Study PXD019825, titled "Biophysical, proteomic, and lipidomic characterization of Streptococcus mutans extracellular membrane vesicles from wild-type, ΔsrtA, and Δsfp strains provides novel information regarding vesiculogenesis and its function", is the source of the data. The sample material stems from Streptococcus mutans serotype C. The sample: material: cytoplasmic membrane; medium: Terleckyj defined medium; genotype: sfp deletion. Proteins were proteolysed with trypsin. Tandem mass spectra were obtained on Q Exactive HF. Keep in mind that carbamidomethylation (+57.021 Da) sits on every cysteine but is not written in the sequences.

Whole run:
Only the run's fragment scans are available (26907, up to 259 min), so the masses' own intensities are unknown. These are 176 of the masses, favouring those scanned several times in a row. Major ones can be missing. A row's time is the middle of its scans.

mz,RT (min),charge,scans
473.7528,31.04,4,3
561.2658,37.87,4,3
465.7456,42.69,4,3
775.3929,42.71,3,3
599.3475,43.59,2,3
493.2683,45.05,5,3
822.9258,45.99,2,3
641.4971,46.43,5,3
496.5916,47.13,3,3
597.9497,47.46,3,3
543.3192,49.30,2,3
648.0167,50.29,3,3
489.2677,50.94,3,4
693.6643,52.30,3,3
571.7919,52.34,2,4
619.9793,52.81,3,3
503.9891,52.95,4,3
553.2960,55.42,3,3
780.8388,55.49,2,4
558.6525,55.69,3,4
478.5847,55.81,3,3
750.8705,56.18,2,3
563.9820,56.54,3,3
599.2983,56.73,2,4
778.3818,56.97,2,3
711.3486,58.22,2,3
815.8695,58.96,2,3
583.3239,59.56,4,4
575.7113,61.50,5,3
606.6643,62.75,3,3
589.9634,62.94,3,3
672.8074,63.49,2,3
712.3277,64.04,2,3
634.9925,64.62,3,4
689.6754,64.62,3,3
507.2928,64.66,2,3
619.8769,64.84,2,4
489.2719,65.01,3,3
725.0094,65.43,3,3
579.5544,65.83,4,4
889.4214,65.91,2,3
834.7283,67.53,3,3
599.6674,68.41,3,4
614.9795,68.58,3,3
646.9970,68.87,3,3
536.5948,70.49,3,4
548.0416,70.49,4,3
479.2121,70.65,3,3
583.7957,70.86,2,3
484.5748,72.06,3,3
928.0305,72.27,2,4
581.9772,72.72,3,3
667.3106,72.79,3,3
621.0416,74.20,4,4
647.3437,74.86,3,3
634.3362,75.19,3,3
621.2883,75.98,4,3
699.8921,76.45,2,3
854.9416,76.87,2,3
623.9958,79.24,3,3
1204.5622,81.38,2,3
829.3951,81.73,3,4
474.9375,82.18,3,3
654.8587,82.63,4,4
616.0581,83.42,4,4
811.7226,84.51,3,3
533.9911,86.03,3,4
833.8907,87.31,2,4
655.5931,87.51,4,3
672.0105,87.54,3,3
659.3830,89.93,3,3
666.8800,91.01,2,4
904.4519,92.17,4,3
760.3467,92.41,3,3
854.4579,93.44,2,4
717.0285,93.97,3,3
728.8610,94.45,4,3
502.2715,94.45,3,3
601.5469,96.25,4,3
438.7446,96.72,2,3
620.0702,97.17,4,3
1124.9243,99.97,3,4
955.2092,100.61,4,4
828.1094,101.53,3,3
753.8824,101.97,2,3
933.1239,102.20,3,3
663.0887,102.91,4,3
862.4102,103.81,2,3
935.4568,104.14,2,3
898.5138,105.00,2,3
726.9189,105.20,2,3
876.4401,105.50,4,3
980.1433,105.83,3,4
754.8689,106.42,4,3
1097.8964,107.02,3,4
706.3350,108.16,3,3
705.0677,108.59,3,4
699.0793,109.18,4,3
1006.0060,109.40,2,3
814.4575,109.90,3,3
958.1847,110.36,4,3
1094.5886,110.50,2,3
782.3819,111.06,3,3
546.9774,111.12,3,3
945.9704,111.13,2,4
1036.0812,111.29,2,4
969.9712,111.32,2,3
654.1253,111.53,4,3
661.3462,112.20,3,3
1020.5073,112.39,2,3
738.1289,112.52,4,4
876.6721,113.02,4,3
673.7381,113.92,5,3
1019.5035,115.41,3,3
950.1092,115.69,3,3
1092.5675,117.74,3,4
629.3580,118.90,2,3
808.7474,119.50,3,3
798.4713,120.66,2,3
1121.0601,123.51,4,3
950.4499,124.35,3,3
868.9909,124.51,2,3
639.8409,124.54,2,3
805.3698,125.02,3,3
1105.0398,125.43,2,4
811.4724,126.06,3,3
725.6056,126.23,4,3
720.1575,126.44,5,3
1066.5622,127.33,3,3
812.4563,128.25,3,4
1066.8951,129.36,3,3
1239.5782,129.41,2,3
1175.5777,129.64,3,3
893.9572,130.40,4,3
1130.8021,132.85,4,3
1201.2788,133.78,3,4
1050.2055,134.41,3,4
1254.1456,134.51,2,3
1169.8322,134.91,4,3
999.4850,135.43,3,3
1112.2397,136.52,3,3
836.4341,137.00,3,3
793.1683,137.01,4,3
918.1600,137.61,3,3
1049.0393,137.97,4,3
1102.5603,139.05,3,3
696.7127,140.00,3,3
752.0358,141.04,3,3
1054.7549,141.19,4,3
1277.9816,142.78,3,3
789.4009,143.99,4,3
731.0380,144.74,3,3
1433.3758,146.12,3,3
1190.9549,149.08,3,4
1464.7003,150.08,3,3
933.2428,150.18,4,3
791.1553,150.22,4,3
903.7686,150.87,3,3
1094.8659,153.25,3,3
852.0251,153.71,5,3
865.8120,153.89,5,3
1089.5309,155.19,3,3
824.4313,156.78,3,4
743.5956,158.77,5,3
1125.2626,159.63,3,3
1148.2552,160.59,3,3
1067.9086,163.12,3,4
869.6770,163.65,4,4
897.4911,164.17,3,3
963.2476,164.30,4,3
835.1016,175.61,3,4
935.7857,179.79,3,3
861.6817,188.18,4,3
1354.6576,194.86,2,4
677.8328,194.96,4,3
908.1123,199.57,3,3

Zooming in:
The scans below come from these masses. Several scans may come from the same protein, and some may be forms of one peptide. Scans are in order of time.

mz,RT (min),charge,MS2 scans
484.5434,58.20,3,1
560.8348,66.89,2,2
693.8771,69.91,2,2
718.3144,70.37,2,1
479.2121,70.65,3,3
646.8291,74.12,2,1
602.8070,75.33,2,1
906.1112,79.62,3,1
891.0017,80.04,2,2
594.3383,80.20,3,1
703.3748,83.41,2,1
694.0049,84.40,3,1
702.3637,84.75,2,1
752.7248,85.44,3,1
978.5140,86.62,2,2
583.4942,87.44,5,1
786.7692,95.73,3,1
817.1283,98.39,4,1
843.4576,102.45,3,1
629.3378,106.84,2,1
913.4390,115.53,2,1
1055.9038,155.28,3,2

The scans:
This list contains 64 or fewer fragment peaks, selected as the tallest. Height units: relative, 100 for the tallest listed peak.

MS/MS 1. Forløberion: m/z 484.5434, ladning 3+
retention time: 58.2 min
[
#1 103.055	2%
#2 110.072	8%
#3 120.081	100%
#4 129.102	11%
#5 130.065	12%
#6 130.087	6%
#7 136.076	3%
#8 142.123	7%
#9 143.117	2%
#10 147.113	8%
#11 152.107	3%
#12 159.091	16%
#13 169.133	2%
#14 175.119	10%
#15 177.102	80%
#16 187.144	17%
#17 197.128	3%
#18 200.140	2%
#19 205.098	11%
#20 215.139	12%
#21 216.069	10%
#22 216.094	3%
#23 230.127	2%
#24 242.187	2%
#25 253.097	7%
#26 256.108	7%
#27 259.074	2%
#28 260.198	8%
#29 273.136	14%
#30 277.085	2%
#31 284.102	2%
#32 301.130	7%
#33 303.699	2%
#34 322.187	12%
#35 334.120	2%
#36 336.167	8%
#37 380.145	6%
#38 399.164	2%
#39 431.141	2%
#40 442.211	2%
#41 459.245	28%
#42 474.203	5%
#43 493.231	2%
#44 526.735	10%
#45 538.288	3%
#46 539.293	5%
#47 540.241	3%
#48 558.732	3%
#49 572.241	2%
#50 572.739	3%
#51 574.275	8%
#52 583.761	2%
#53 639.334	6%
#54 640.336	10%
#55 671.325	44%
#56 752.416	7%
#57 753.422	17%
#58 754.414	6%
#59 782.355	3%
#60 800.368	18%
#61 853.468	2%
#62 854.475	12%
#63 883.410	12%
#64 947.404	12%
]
Annotated peaks: 175.119 y_1 +R | 322.187 y_2 +F | 459.245 y_3 +H | 230.127 y_3++ | 574.275 y_4 +D | 671.325 y_5 +P | 336.167 y_5++ | 800.368 y_6 +E | 947.404 y_7 +M[Oxidation] | 474.203 y_7++ | 205.098 b_2 +GF | 782.355 y_6-H2O | 883.410 y_7-CH4SO | 558.732 y_8-NH3++ | 301.130 b_3-H2O | 177.102 a_2 | 259.074 M[Oxidation]E-H2O internal | 277.085 M[Oxidation]E internal | 334.120 WM[Oxidation] internal | 110.072 imm(H) | 120.081 imm(F) | 159.091 imm(W)
Call: GFNWM[Oxidation]EPDHFR
How sure: secure
Protein: alanine transaminase (yfbQ, Q8DSG1)
Probable co-eluting peptide: LTLTYDLK, charge 2, m/z 483.78; its peaks: 147.113 y_1 | 215.139 b_2 | 260.198 y_2 | 538.288 y_4 | 639.334 y_5 | 752.416 y_6 | 853.468 y_7

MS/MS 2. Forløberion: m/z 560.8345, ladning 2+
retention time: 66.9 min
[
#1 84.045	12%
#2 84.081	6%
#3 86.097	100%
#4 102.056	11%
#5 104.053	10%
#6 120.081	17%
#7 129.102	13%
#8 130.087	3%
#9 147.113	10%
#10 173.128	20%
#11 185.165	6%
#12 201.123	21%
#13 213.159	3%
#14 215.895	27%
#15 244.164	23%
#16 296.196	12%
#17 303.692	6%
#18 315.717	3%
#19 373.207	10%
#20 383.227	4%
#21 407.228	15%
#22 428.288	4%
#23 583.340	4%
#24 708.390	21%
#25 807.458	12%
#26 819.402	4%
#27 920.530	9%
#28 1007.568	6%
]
Annotated peaks: 147.113 y_1 +K | 244.164 y_2 +P | 407.228 y_3 +Y | 708.390 y_6 +TSI | 807.458 y_7 +V | 1007.568 y_9 +SL | 201.123 b_2 +IS | 129.102 y_1-H2O | 130.087 y_1-NH3 | 296.196 b_3-H2O | 583.340 b_6-H2O | 173.128 a_2 | 185.165 LV-CO internal | 213.159 LV internal | 84.081 imm(K-NH3) | 86.097 imm(L/I)
Call: ISLVTSIYPK
How sure: secure
Protein: Histidine phosphatase family protein (IGS65_004545, A0AAX1K4N7)

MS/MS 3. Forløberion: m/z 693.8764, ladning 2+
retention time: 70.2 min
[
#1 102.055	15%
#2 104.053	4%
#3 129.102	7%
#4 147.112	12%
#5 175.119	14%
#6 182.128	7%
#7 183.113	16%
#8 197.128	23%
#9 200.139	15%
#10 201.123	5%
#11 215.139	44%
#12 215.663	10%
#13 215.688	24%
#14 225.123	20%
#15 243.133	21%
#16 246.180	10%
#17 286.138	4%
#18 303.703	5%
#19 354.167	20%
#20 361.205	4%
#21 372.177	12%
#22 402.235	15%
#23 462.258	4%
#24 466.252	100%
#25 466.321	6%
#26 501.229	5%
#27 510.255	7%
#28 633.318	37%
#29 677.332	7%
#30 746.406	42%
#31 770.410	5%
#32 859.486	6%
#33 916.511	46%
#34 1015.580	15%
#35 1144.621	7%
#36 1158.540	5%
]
Annotated peaks: 147.112 y_1 +K | 246.180 y_2 +V | 361.205 y_3 +D | 462.258 y_4 +T | 633.318 y_6 +GN | 746.406 y_7 +L | 859.486 y_8 +I | 916.511 y_9 +G | 1015.580 y_10 +V | 1144.621 y_11 +E | 243.133 b_2 +EI | 372.177 b_3 +E | 129.102 y_1-H2O | 225.123 b_2-H2O | 354.167 b_3-H2O | 510.255 b_5-H2O | 102.055 a_1 | 215.139 a_2 | 286.138 EVG internal
Call: EIEVGILGNTDVK
How sure: secure
Protein: D-alanine--D-alanine ligase (ddl, P95803)

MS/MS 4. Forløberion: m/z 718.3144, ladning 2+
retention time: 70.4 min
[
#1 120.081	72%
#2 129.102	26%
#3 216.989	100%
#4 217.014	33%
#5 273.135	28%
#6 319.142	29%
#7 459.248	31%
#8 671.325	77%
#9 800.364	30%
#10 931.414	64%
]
Compared with scan 1, this peptide measures about 15.99 Da lighter. Shared peaks include that scan's y_3, y_5 and y_6. Moved by the same mass: scan 1's y_7 to 931.414.
Annotated peaks: 459.248 y_3 +HFR | 671.325 y_5 +PD | 800.364 y_6 +E | 931.414 y_7 +M | 319.142 b_3 +GFN | 120.081 imm(F)
Call: GFNWMEPDHFR
How sure: secure
Protein: alanine transaminase (yfbQ, Q8DSG1)

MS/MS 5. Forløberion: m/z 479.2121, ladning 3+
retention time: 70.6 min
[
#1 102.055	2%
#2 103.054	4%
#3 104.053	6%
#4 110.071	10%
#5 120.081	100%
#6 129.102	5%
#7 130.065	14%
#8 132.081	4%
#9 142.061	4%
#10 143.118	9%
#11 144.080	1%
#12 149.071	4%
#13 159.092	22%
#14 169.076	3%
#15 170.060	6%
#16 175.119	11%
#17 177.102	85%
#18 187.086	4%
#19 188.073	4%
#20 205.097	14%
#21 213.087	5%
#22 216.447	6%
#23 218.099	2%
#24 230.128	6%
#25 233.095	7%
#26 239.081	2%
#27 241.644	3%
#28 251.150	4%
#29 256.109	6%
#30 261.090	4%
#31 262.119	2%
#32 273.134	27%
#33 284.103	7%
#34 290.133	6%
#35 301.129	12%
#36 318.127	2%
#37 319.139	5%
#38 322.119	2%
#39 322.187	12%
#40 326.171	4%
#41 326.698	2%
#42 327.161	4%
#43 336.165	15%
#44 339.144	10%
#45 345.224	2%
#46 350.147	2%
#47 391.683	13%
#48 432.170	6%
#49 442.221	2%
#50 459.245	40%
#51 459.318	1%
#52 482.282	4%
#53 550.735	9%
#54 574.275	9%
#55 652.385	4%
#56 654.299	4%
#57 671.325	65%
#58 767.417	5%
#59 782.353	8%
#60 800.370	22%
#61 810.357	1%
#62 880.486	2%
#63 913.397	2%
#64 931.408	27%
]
Same neutral mass as scan 4, at another charge and at about the same time. Shared peaks include that scan's b_3, y_3, y_5, y_6 and y_7.
Annotated peaks: 175.119 y_1 +R | 322.187 y_2 +F | 459.245 y_3 +H | 230.128 y_3++ | 574.275 y_4 +D | 671.325 y_5 +P | 336.165 y_5++ | 800.370 y_6 +E | 931.408 y_7 +M | 205.097 b_2 +GF | 319.139 b_3 +N | 442.221 y_3-NH3 | 654.299 y_5-NH3 | 327.161 y_5-H2O++ | 782.353 y_6-H2O | 391.683 y_6-H2O++ | 913.397 y_7-H2O | 550.735 y_8-NH3++ | 187.086 b_2-H2O | 301.129 b_3-H2O | 177.102 a_2 | 213.087 PD internal | 233.095 ME-CO internal | 261.090 ME internal | 262.119 FN internal | 290.133 WM-CO internal | 318.127 WM internal | 350.147 PDH internal | 432.170 NWM internal | 102.055 imm(E) | 104.053 imm(M) | 110.071 imm(H) | 120.081 imm(F) | 159.092 imm(W)
Call: GFNWMEPDHFR
How sure: secure
Protein: alanine transaminase (yfbQ, Q8DSG1)

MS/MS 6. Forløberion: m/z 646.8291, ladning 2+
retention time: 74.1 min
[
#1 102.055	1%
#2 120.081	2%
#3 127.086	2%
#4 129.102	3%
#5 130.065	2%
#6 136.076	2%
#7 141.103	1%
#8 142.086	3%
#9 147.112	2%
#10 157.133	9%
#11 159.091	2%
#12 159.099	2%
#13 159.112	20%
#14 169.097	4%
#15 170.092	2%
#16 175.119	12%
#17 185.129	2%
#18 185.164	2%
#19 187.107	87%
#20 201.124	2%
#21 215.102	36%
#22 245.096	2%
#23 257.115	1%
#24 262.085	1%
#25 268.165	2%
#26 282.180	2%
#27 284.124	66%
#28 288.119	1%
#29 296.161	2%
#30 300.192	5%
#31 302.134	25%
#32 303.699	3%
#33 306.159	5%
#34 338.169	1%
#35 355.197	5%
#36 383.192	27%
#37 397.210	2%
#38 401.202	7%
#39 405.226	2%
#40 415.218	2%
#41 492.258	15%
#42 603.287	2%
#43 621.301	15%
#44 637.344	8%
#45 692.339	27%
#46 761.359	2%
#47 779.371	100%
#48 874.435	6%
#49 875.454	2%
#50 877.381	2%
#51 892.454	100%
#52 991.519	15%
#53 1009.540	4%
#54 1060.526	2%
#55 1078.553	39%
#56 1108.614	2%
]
Annotated peaks: 175.119 y_1 +R | 306.159 y_2 +M | 405.226 y_3 +V | 492.258 y_4 +S | 621.301 y_5 +E | 692.339 y_6 +A | 779.371 y_7 +S | 892.454 y_8 +L | 991.519 y_9 +V | 1078.553 y_10 +S | 215.102 b_2 +DV | 302.134 b_3 +S | 401.202 b_4 +V | 603.287 y_5-H2O | 761.359 y_7-H2O | 874.435 y_8-H2O | 284.124 b_3-H2O | 383.192 b_4-H2O | 187.107 a_2 | 201.124 LS internal | 282.180 SVL-H2O internal | 288.119 SAE internal | 300.192 SVL internal | 102.055 imm(E)
Call: DVSVLSAESVMR
How sure: secure
Protein: D-alanine--D-alanine ligase (ddl, P95803)

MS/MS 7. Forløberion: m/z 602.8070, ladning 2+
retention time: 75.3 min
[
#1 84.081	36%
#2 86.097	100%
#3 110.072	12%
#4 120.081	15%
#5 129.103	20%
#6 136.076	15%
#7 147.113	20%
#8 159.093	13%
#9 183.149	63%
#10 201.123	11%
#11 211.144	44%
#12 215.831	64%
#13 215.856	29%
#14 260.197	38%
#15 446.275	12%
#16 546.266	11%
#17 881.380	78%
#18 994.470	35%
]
Annotated peaks: 147.113 y_1 +K | 260.197 y_2 +L | 994.470 y_8 | 546.266 y_9++ +P | 211.144 b_2 +IP | 129.103 y_1-H2O | 183.149 a_2 | 84.081 imm(K-NH3) | 86.097 imm(L/I) | 120.081 imm(F)
Call: IPIFDEDDLK
How sure: secure
Protein: 7-carboxy-7-deazaguanine synthase (queE, A0AAX1K464)

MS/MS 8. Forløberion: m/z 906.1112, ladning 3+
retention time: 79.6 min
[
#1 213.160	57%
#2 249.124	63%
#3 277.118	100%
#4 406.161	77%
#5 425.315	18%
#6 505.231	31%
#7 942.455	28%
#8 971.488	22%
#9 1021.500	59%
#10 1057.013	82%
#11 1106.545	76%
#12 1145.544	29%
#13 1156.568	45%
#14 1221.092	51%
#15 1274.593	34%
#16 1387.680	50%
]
Annotated peaks: 942.455 y_7 | 1021.500 y_18++ | 1057.013 y_19++ +A | 1106.545 y_20++ +V | 277.118 b_2 +FE | 406.161 b_3 +E | 505.231 b_4 +V | 249.124 a_2
Call: FEEVVATTSLNRPGASDYTENFIR
How sure: probable
Protein: DNA polymerase III subunit alpha (IGS65_002345, A0AAX1K3L9)

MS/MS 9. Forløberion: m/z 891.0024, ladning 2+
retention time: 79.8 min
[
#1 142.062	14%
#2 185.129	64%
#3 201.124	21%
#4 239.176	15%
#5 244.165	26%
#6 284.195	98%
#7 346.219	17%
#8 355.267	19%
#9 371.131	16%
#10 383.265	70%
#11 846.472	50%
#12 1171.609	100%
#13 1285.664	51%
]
Annotated peaks: 244.165 y_2 +PK | 846.472 y_8 | 1171.609 y_11 +PNN | 1285.664 y_12 +N | 185.129 b_2 +AL | 284.195 b_3 +V | 383.265 b_4 +V | 355.267 a_4
Call: ALVVINPNNPTGALYPK
How sure: probable
Protein: alanine transaminase (yfbQ, Q8DSG1)

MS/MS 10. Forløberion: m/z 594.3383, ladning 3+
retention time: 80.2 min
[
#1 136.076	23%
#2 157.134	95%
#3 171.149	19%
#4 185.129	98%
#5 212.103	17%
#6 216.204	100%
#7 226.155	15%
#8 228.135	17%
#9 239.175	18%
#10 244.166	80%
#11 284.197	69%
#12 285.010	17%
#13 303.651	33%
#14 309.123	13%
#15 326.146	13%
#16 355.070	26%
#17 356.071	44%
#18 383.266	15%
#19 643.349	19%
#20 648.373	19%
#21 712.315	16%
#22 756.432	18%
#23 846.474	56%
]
The same neutral mass as scan 9, in a different charge state and at about the same time. The peaks in common include scan 9's b_2, b_3, b_4, y_2 and y_8.
Annotated peaks: 244.166 y_2 +PK | 648.373 y_6 | 846.474 y_8 +PT | 185.129 b_2 +AL | 284.197 b_3 +V | 383.266 b_4 +V | 226.155 y_2-H2O | 157.134 a_2 | 212.103 NP internal | 228.135 IN internal | 326.146 NPN internal | 136.076 imm(Y)
Call: ALVVINPNNPTGALYPK
How sure: probable
Protein: alanine transaminase (yfbQ, Q8DSG1)

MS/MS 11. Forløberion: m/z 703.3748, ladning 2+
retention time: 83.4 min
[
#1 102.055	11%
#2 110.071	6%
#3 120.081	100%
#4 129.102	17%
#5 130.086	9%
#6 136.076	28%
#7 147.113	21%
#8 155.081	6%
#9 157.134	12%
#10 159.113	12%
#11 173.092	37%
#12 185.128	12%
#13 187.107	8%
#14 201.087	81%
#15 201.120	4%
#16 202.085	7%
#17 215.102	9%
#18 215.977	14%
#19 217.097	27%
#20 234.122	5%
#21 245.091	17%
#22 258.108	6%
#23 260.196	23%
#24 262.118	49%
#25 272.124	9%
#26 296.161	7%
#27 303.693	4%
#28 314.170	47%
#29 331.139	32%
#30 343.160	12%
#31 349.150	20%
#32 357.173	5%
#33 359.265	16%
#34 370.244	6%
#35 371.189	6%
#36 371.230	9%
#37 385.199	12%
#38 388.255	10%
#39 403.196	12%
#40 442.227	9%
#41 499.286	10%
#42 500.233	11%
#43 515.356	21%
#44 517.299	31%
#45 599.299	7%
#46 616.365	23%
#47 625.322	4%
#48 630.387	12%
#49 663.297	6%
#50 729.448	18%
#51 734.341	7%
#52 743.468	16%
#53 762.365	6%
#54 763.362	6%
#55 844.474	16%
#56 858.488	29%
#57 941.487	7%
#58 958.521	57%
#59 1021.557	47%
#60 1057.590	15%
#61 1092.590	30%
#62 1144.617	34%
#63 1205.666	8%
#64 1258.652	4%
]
Annotated peaks: 147.113 y_1 +K | 260.196 y_2 +L | 388.255 y_3 +Q | 517.299 y_4 +E | 616.365 y_5 +V | 729.448 y_6 +L | 844.474 y_7 +D | 958.521 y_8 +N | 1057.590 y_9 +V | 1144.617 y_10 +S | 1258.652 y_11 +N | 262.118 b_2 +FN | 349.150 b_3 +S | 129.102 y_1-H2O | 130.086 y_1-NH3 | 370.244 y_3-H2O | 371.230 y_3-NH3 | 499.286 y_4-H2O | 941.487 y_8-NH3 | 245.091 b_2-NH3 | 331.139 b_3-H2O | 234.122 a_2 | 159.113 SV-CO internal | 187.107 SV internal | 258.108 EQ internal | 343.160 NDL internal | 371.189 EQL internal | 442.227 VNDL internal | 102.055 imm(E) | 120.081 imm(F)
Call: FNSVNDLVEQLK
How sure: probable
Protein: Riboflavin biosynthesis protein (IGS65_002560, A0AAX1K3T6)

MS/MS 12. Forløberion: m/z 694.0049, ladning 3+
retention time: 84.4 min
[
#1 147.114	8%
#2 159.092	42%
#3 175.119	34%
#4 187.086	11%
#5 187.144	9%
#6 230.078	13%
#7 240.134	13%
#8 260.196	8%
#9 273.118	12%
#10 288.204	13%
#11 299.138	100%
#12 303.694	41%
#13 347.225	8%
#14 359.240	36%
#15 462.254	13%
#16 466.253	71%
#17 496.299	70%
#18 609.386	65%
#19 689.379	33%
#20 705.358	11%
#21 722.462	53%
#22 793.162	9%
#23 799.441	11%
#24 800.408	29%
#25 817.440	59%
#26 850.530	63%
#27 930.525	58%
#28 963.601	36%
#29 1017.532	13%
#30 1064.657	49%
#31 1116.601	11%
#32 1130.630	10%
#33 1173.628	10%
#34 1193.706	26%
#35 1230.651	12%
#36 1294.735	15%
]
Annotated peaks: 175.119 y_1 +R | 288.204 y_2 +I | 359.240 y_3 +A | 496.299 y_4 +H | 609.386 y_5 +L | 722.462 y_6 +I | 850.530 y_7 +Q | 963.601 y_8 +L | 1064.657 y_9 +T | 1193.706 y_10 +E | 1294.735 y_11 +T | 299.138 a_2 | 230.078 DN internal
Call: YYDNDDTETLQILHAIR
How sure: secure
Protein: DNA polymerase III subunit alpha (IGS65_002345, A0AAX1K3L9)

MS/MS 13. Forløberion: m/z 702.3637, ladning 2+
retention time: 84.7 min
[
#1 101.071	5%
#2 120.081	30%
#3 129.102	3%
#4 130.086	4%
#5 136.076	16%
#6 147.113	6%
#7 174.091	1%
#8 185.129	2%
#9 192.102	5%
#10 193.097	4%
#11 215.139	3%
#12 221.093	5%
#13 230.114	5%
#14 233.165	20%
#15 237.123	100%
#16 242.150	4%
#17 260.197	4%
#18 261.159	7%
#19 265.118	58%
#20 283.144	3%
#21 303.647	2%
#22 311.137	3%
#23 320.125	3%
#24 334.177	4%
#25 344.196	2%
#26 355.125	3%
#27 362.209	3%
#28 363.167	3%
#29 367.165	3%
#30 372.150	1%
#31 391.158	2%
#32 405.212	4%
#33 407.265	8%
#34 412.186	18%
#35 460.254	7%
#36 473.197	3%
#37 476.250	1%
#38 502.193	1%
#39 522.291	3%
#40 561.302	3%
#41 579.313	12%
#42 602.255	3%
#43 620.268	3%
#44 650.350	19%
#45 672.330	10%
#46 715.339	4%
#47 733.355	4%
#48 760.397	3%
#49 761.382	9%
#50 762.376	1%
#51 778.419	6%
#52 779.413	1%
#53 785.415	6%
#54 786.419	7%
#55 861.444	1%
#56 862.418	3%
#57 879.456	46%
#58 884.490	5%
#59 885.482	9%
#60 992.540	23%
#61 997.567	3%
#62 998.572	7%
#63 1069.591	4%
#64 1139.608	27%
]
Annotated peaks: 147.113 y_1 +K | 260.197 y_2 +I | 407.265 y_3 +F | 522.291 y_4 +D | 579.313 y_5 +G | 650.350 y_6 +A | 879.456 y_8 +TQ | 992.540 y_9 +I | 1139.608 y_10 +F | 265.118 b_2 +TY | 412.186 b_3 +F | 129.102 y_1-H2O | 130.086 y_1-NH3 | 561.302 y_5-H2O | 760.397 y_7-H2O | 761.382 y_7-NH3 | 861.444 y_8-H2O | 237.123 a_2 | 215.139 IT internal | 230.114 TQ internal | 233.165 FI-CO internal | 261.159 FI internal | 283.144 YF-CO internal | 311.137 YF internal | 320.125 GDF internal | 344.196 FIT-H2O internal | 362.209 FIT internal | 372.150 QAGD internal | 391.158 AGDF internal | 101.071 imm(Q) | 120.081 imm(F) | 136.076 imm(Y)
Call: TYFITQAGDFIK
How sure: secure
Protein: D-alanine--D-alanine ligase (ddl, P95803)
Probable co-eluting peptide: YGLALVIPDTSPR, charge 2, m/z 701.39; its peaks: 221.093 b_2 | 334.177 b_3 | 405.212 b_4 | 460.254 y_4 | 672.330 y_6 | 785.415 y_7 | 997.567 y_9

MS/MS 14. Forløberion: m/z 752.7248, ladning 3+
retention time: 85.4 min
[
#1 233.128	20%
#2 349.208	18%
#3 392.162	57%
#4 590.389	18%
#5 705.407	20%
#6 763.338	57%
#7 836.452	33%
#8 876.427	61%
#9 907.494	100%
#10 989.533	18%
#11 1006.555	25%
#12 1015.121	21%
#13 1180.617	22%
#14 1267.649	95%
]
Annotated peaks: 349.208 y_3 +TTK | 590.389 y_5 +KI | 705.407 y_6 +D | 836.452 y_7 +M | 907.494 y_8 +A | 1006.555 y_9 +V | 1180.617 y_11 +SS | 1267.649 y_12 +S | 392.162 b_3 +MPY | 763.338 b_7 | 876.427 b_8 +I | 989.533 y_9-NH3
Call: MPYVGTNILSSSVAMDKITTK
How sure: secure
Protein: a variant or close relative of D-alanine--D-alanine ligase (ddl, P95803)

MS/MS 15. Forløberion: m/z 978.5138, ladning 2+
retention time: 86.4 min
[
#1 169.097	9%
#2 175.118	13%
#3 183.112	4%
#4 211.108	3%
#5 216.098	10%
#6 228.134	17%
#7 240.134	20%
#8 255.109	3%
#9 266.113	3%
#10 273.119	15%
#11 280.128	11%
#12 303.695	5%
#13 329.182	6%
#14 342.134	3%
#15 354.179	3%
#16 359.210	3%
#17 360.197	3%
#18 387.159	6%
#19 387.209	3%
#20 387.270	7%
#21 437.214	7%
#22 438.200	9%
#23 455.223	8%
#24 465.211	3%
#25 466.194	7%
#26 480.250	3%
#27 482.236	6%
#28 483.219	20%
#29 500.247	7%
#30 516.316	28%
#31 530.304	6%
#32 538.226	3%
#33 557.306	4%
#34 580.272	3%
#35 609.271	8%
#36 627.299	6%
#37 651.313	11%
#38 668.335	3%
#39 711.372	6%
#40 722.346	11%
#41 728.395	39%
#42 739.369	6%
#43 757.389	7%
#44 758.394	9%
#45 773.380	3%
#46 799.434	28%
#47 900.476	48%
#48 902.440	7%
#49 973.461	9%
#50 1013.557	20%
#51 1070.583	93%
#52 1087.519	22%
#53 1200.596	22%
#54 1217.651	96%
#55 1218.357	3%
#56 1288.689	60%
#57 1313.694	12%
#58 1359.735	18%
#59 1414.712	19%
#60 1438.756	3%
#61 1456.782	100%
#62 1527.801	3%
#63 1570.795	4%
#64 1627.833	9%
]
Annotated peaks: 175.118 y_1 +R | 387.270 y_3 +VI | 516.316 y_4 +E | 728.395 y_6 +PD | 799.434 y_7 +A | 900.476 y_8 +T | 1013.557 y_9 +L | 1070.583 y_10 +G | 1217.651 y_11 +F | 1288.689 y_12 +A | 1359.735 y_13 +A | 1456.782 y_14 +P | 1570.795 y_15 +N | 1627.833 y_16 +G | 228.134 b_2 +LN | 329.182 b_3 +T | 500.247 b_5 +GN | 668.335 b_7 +PA | 739.369 b_8 +A | 711.372 y_6-NH3 | 1438.756 y_14-H2O | 211.108 b_2-NH3 | 482.236 b_5-H2O | 483.219 b_5-NH3 | 580.272 b_6-NH3 | 651.313 b_7-NH3 | 722.346 b_8-NH3 | 169.097 PA internal | 216.098 NT internal | 240.134 PAA internal | 255.109 NTG-H2O internal | 273.119 NTG internal | 354.179 NPAA internal | 387.159 NTGN internal | 557.306 PAAFGL internal
Call: LNTGNPAAFGLTAPDEVIR
How sure: secure
Protein: alanine transaminase (yfbQ, Q8DSG1)

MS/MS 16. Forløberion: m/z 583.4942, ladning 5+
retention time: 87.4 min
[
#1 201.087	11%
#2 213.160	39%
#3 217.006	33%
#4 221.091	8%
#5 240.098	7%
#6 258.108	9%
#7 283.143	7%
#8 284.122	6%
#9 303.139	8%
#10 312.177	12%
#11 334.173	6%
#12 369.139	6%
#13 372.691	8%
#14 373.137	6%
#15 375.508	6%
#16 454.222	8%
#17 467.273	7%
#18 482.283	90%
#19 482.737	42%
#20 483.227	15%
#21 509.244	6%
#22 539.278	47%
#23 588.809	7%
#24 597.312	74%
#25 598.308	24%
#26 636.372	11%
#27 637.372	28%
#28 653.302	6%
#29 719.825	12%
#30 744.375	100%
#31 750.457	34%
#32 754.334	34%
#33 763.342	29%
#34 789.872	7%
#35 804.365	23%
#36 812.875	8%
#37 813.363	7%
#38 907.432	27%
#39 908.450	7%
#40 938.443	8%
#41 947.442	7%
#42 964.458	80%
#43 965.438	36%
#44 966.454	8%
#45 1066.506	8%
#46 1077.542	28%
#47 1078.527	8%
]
Annotated peaks: 312.177 y_2 +HR | 482.283 y_4 +GL | 597.312 y_5 +D | 744.375 y_6 +F | 372.691 y_6++ | 907.432 y_7 +Y | 454.222 y_7++ | 964.458 y_8 +G | 482.737 y_8++ | 1077.542 y_9 +L | 539.278 y_9++ | 588.809 y_10++ +V | 938.443 b_8 | 1066.506 b_9 +Q | 719.825 b_12++ +QED | 763.342 b_13++ +S | 812.875 b_14++ +V | 947.442 y_8-NH3 | 653.302 b_11-H2O++ | 754.334 b_13-H2O++ | 804.365 b_14-NH3++ | 213.160 VL internal | 221.091 GY internal | 240.098 EQ-H2O internal | 258.108 EQ internal | 334.173 LGY internal
Call: IDSHKDIEQQEDSVLVLGYFDGLHR
How sure: secure
Protein: Riboflavin biosynthesis protein (IGS65_002560, A0AAX1K3T6)

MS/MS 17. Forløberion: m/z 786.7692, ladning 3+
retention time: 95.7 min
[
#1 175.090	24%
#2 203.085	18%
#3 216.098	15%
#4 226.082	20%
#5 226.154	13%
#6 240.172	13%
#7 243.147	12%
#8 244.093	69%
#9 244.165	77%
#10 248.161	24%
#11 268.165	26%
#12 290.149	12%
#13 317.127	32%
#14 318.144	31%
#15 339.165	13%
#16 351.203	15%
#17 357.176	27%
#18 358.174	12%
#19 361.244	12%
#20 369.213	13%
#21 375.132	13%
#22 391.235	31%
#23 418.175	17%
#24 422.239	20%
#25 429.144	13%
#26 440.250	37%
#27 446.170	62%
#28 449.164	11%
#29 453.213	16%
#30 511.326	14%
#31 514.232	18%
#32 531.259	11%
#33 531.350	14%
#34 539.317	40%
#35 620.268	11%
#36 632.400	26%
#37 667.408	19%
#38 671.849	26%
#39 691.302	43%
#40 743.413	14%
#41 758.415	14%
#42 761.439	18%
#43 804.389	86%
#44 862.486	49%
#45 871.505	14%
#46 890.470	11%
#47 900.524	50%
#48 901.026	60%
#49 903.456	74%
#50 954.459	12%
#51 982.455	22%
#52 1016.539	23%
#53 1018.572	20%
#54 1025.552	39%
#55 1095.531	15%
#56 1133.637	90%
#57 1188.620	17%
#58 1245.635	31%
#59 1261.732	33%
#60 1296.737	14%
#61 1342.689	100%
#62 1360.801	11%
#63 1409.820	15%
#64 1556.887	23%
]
Annotated peaks: 244.165 y_2 +PK | 391.235 y_3 +F | 1133.637 y_10 | 1261.732 y_11 +K | 1360.801 y_12 +V | 900.524 y_17++ | 203.085 b_2 +AM | 317.127 b_3 +N | 446.170 b_4 +E | 226.154 y_2-H2O | 429.144 b_4-NH3 | 175.090 a_2 | 418.175 a_4 | 268.165 IPG internal | 339.165 NEI-H2O internal | 357.176 NEI internal | 369.213 PGIT internal | 375.132 MNE internal | 440.250 PGITA internal | 539.317 PGITAV internal | 901.026 y_17++ 13C
Call: AMNEIPGITAVKPQAGLYIFPK
How sure: probable
Protein: alanine transaminase (yfbQ, Q8DSG1)
Probable co-eluting peptide: NKDFDAIVIPGYYTETGLITK, charge 3, m/z 786.74; its peaks: 243.147 b_2 | 248.161 y_2 | 358.174 b_3 | 361.244 y_3 | 531.350 y_5 | 620.268 b_5 | 632.400 y_6 | 691.302 b_6 | 761.439 y_7 | 804.389 b_7 | 862.486 y_8 | 903.456 b_8 | 1016.539 b_9 | 1025.552 y_9 | 1188.620 y_10 | 1245.635 y_11 | 1342.689 y_12

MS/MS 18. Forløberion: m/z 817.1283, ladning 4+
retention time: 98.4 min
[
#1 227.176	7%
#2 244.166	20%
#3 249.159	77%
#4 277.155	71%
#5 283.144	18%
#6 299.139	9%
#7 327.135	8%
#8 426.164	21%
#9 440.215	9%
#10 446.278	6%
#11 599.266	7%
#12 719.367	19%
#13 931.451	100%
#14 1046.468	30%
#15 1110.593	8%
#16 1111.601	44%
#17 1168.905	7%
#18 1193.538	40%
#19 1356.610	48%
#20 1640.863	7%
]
Annotated peaks: -
Call: unidentified

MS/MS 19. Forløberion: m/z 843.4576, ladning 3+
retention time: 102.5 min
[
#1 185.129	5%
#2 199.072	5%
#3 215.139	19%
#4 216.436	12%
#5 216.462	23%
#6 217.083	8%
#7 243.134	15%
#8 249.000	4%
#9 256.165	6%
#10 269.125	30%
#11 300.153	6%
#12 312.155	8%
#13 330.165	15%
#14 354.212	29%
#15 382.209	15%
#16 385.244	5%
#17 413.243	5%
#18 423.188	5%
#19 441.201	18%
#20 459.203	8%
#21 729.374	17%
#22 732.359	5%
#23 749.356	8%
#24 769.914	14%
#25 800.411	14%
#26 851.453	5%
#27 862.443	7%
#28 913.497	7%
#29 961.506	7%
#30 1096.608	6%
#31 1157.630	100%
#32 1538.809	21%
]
Annotated peaks: 749.356 y_6 | 862.443 y_7 +L | 961.506 y_8 +V | 1157.630 y_10 +PV | 1538.809 y_14 | 769.914 y_14++ | 851.453 y_15++ +Y | 243.134 b_2 +EI | 330.165 b_3 +S | 459.203 b_4 +E | 913.497 y_17-H2O++ | 312.155 b_3-H2O | 441.201 b_4-H2O | 215.139 a_2 | 185.129 LA internal | 199.072 SE-H2O internal | 217.083 SE internal | 256.165 LAA internal | 269.125 PGN internal | 382.209 PGNI internal
Call: EISEILAAYPGNIPVVLHYSNTK
How sure: probable
Protein: DNA polymerase III subunit alpha (IGS65_002345, A0AAX1K3L9)

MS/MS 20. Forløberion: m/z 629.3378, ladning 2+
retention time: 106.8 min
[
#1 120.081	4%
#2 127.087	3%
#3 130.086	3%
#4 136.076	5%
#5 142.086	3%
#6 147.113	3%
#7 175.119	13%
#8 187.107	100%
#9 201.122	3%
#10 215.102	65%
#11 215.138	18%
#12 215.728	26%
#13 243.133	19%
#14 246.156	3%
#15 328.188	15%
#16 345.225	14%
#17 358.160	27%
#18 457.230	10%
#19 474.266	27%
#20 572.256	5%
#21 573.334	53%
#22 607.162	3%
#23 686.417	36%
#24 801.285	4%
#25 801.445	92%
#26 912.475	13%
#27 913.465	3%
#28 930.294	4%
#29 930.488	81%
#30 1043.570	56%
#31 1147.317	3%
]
Annotated peaks: 175.119 y_1 +R | 246.156 y_2 +A | 345.225 y_3 +V | 474.266 y_4 +E | 573.334 y_5 +V | 686.417 y_6 +I | 801.445 y_7 +D | 930.488 y_8 +E | 1043.570 y_9 +L | 215.102 b_2 +DV | 328.188 b_3 +L | 457.230 b_4 +E | 572.256 b_5 +D | 912.475 y_8-H2O | 187.107 a_2 | 215.138 LE-CO internal | 243.133 LE internal | 358.160 LED internal
Call: DVLEDIVEVAR
How sure: secure
Protein: alanine transaminase (yfbQ, Q8DSG1)

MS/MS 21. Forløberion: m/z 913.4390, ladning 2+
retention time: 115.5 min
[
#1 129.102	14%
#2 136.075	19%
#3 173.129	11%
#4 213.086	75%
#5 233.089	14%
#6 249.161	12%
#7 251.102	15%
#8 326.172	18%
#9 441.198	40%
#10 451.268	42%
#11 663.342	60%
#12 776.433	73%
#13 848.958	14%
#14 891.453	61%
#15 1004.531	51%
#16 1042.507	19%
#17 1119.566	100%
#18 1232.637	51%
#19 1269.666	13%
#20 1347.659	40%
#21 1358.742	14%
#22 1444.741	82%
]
Annotated peaks: 451.268 y_3 +IYR | 663.342 y_5 +PD | 776.433 y_6 +L | 891.453 y_7 +D | 1004.531 y_8 +I | 1119.566 y_9 +D | 1232.637 y_10 +I | 1347.659 y_11 +D | 1444.741 y_12 +P | 251.102 b_2 +YS | 233.089 b_2-H2O | 213.086 PD internal | 326.172 PDI internal | 441.198 PDID internal | 136.075 imm(Y)
Call: YSMPDIDIDLPDIYR
How sure: secure
Protein: DNA polymerase III subunit alpha (IGS65_002345, A0AAX1K3L9)

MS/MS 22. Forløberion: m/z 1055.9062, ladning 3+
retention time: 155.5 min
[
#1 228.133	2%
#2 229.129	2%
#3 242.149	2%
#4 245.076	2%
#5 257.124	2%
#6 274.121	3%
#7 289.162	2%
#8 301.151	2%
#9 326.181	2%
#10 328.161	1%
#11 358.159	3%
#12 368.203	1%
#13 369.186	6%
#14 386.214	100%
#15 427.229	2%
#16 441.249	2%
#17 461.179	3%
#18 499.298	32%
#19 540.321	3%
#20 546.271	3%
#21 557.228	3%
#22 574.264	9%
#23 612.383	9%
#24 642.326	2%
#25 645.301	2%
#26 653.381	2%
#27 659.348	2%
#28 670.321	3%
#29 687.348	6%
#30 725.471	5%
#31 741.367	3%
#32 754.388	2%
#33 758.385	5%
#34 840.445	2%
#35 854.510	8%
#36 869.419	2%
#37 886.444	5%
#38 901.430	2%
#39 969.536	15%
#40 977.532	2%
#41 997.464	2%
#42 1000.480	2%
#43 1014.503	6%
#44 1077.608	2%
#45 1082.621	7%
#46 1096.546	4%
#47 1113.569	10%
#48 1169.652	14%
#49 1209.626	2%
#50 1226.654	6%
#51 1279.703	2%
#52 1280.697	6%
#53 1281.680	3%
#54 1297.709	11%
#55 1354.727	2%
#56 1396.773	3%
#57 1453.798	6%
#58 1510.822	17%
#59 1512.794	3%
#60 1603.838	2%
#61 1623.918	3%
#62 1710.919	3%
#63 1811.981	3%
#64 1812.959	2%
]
Annotated peaks: 289.162 y_3 +GGR | 386.214 y_4 +P | 499.298 y_5 +L | 612.383 y_6 +L | 725.471 y_7 +L | 854.510 y_8 +E | 969.536 y_9 +D | 1082.621 y_10 +I | 1169.652 y_11 +S | 1297.709 y_12 +Q | 1396.773 y_13 +V | 1453.798 y_14 +G | 1510.822 y_15 +G | 1623.918 y_16 +L | 1811.981 y_18 +TS | 274.121 b_2 +LC | 574.264 b_5 +SNV | 687.348 b_6 +L | 758.385 b_7 +A | 886.444 b_8 +Q | 1014.503 b_9 +Q | 1113.569 b_10 +V | 1226.654 b_11 +I | 368.203 y_4-H2O | 369.186 y_4-NH3 | 1279.703 y_12-H2O | 670.321 b_6-NH3 | 869.419 b_8-NH3 | 1096.546 b_10-NH3 | 1209.626 b_11-NH3 | 546.271 a_5 | 228.133 QV internal | 229.129 QQ-CO internal | 242.149 IQ internal | 245.076 DE internal | 257.124 QQ internal | 301.151 SNV internal | 328.161 AQQ internal | 358.159 IDE internal | 427.229 AQQV internal | 461.179 CSNV internal
Call: LCSNVLAQQVIQTSLGGVQSIDELLLPGGR
How sure: secure
Protein: alanine transaminase (yfbQ, Q8DSG1)

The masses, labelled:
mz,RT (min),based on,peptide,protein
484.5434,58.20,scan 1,GFNWM[Oxidation]EPDHFR,yfbQ
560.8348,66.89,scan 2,ISLVTSIYPK,Histidine phosphatase family protein (A0AAX1K4N7)
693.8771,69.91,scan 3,EIEVGILGNTDVK,ddl
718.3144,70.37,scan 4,GFNWMEPDHFR,yfbQ
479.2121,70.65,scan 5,GFNWMEPDHFR,yfbQ
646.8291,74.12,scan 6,DVSVLSAESVMR,ddl
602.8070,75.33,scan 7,IPIFDEDDLK,queE
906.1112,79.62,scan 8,FEEVVATTSLNRPGASDYTENFIR,DNA polymerase III subunit alpha (A0AAX1K3L9)
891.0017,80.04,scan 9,ALVVINPNNPTGALYPK,yfbQ
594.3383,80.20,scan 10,ALVVINPNNPTGALYPK,yfbQ
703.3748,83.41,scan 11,FNSVNDLVEQLK,Riboflavin biosynthesis protein (A0AAX1K3T6)
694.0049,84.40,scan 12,YYDNDDTETLQILHAIR,DNA polymerase III subunit alpha (A0AAX1K3L9)
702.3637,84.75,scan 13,TYFITQAGDFIK,ddl
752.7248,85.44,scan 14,MPYVGTNILSSSVAMDKITTK,a variant or close relative of ddl
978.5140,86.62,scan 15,LNTGNPAAFGLTAPDEVIR,yfbQ
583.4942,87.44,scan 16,IDSHKDIEQQEDSVLVLGYFDGLHR,Riboflavin biosynthesis protein (A0AAX1K3T6)
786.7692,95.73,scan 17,AMNEIPGITAVKPQAGLYIFPK,yfbQ
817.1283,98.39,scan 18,not assigned,-
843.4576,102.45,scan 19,EISEILAAYPGNIPVVLHYSNTK,DNA polymerase III subunit alpha (A0AAX1K3L9)
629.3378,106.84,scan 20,DVLEDIVEVAR,yfbQ
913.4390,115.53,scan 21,YSMPDIDIDLPDIYR,DNA polymerase III subunit alpha (A0AAX1K3L9)
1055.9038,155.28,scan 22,LCSNVLAQQVIQTSLGGVQSIDELLLPGGR,yfbQ

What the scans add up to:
- Scans 1, 4, 5, 9, 10, 15, 17, 20 and 22: 6 peptides of alanine transaminase (yfbQ, Q8DSG1). These scans cover residues 39-57, 172-199, 277-306, 317-338 and 369-379 of its 405 residues.
- Scans 3, 6, 13 and 14: 4 peptides of D-alanine--D-alanine ligase (ddl, P95803) or of its close relatives.
- Scans 8, 12, 19 and 21: 4 peptides of DNA polymerase III subunit alpha (IGS65_002345, A0AAX1K3L9). These scans cover residues 158-174, 336-350, 559-582 and 982-1004 of its 1034 residues.
- Scans 11 and 16: 2 peptides of Riboflavin biosynthesis protein (IGS65_002560, A0AAX1K3T6). These scans cover residues 6-30 and 283-294 of its 306 residues.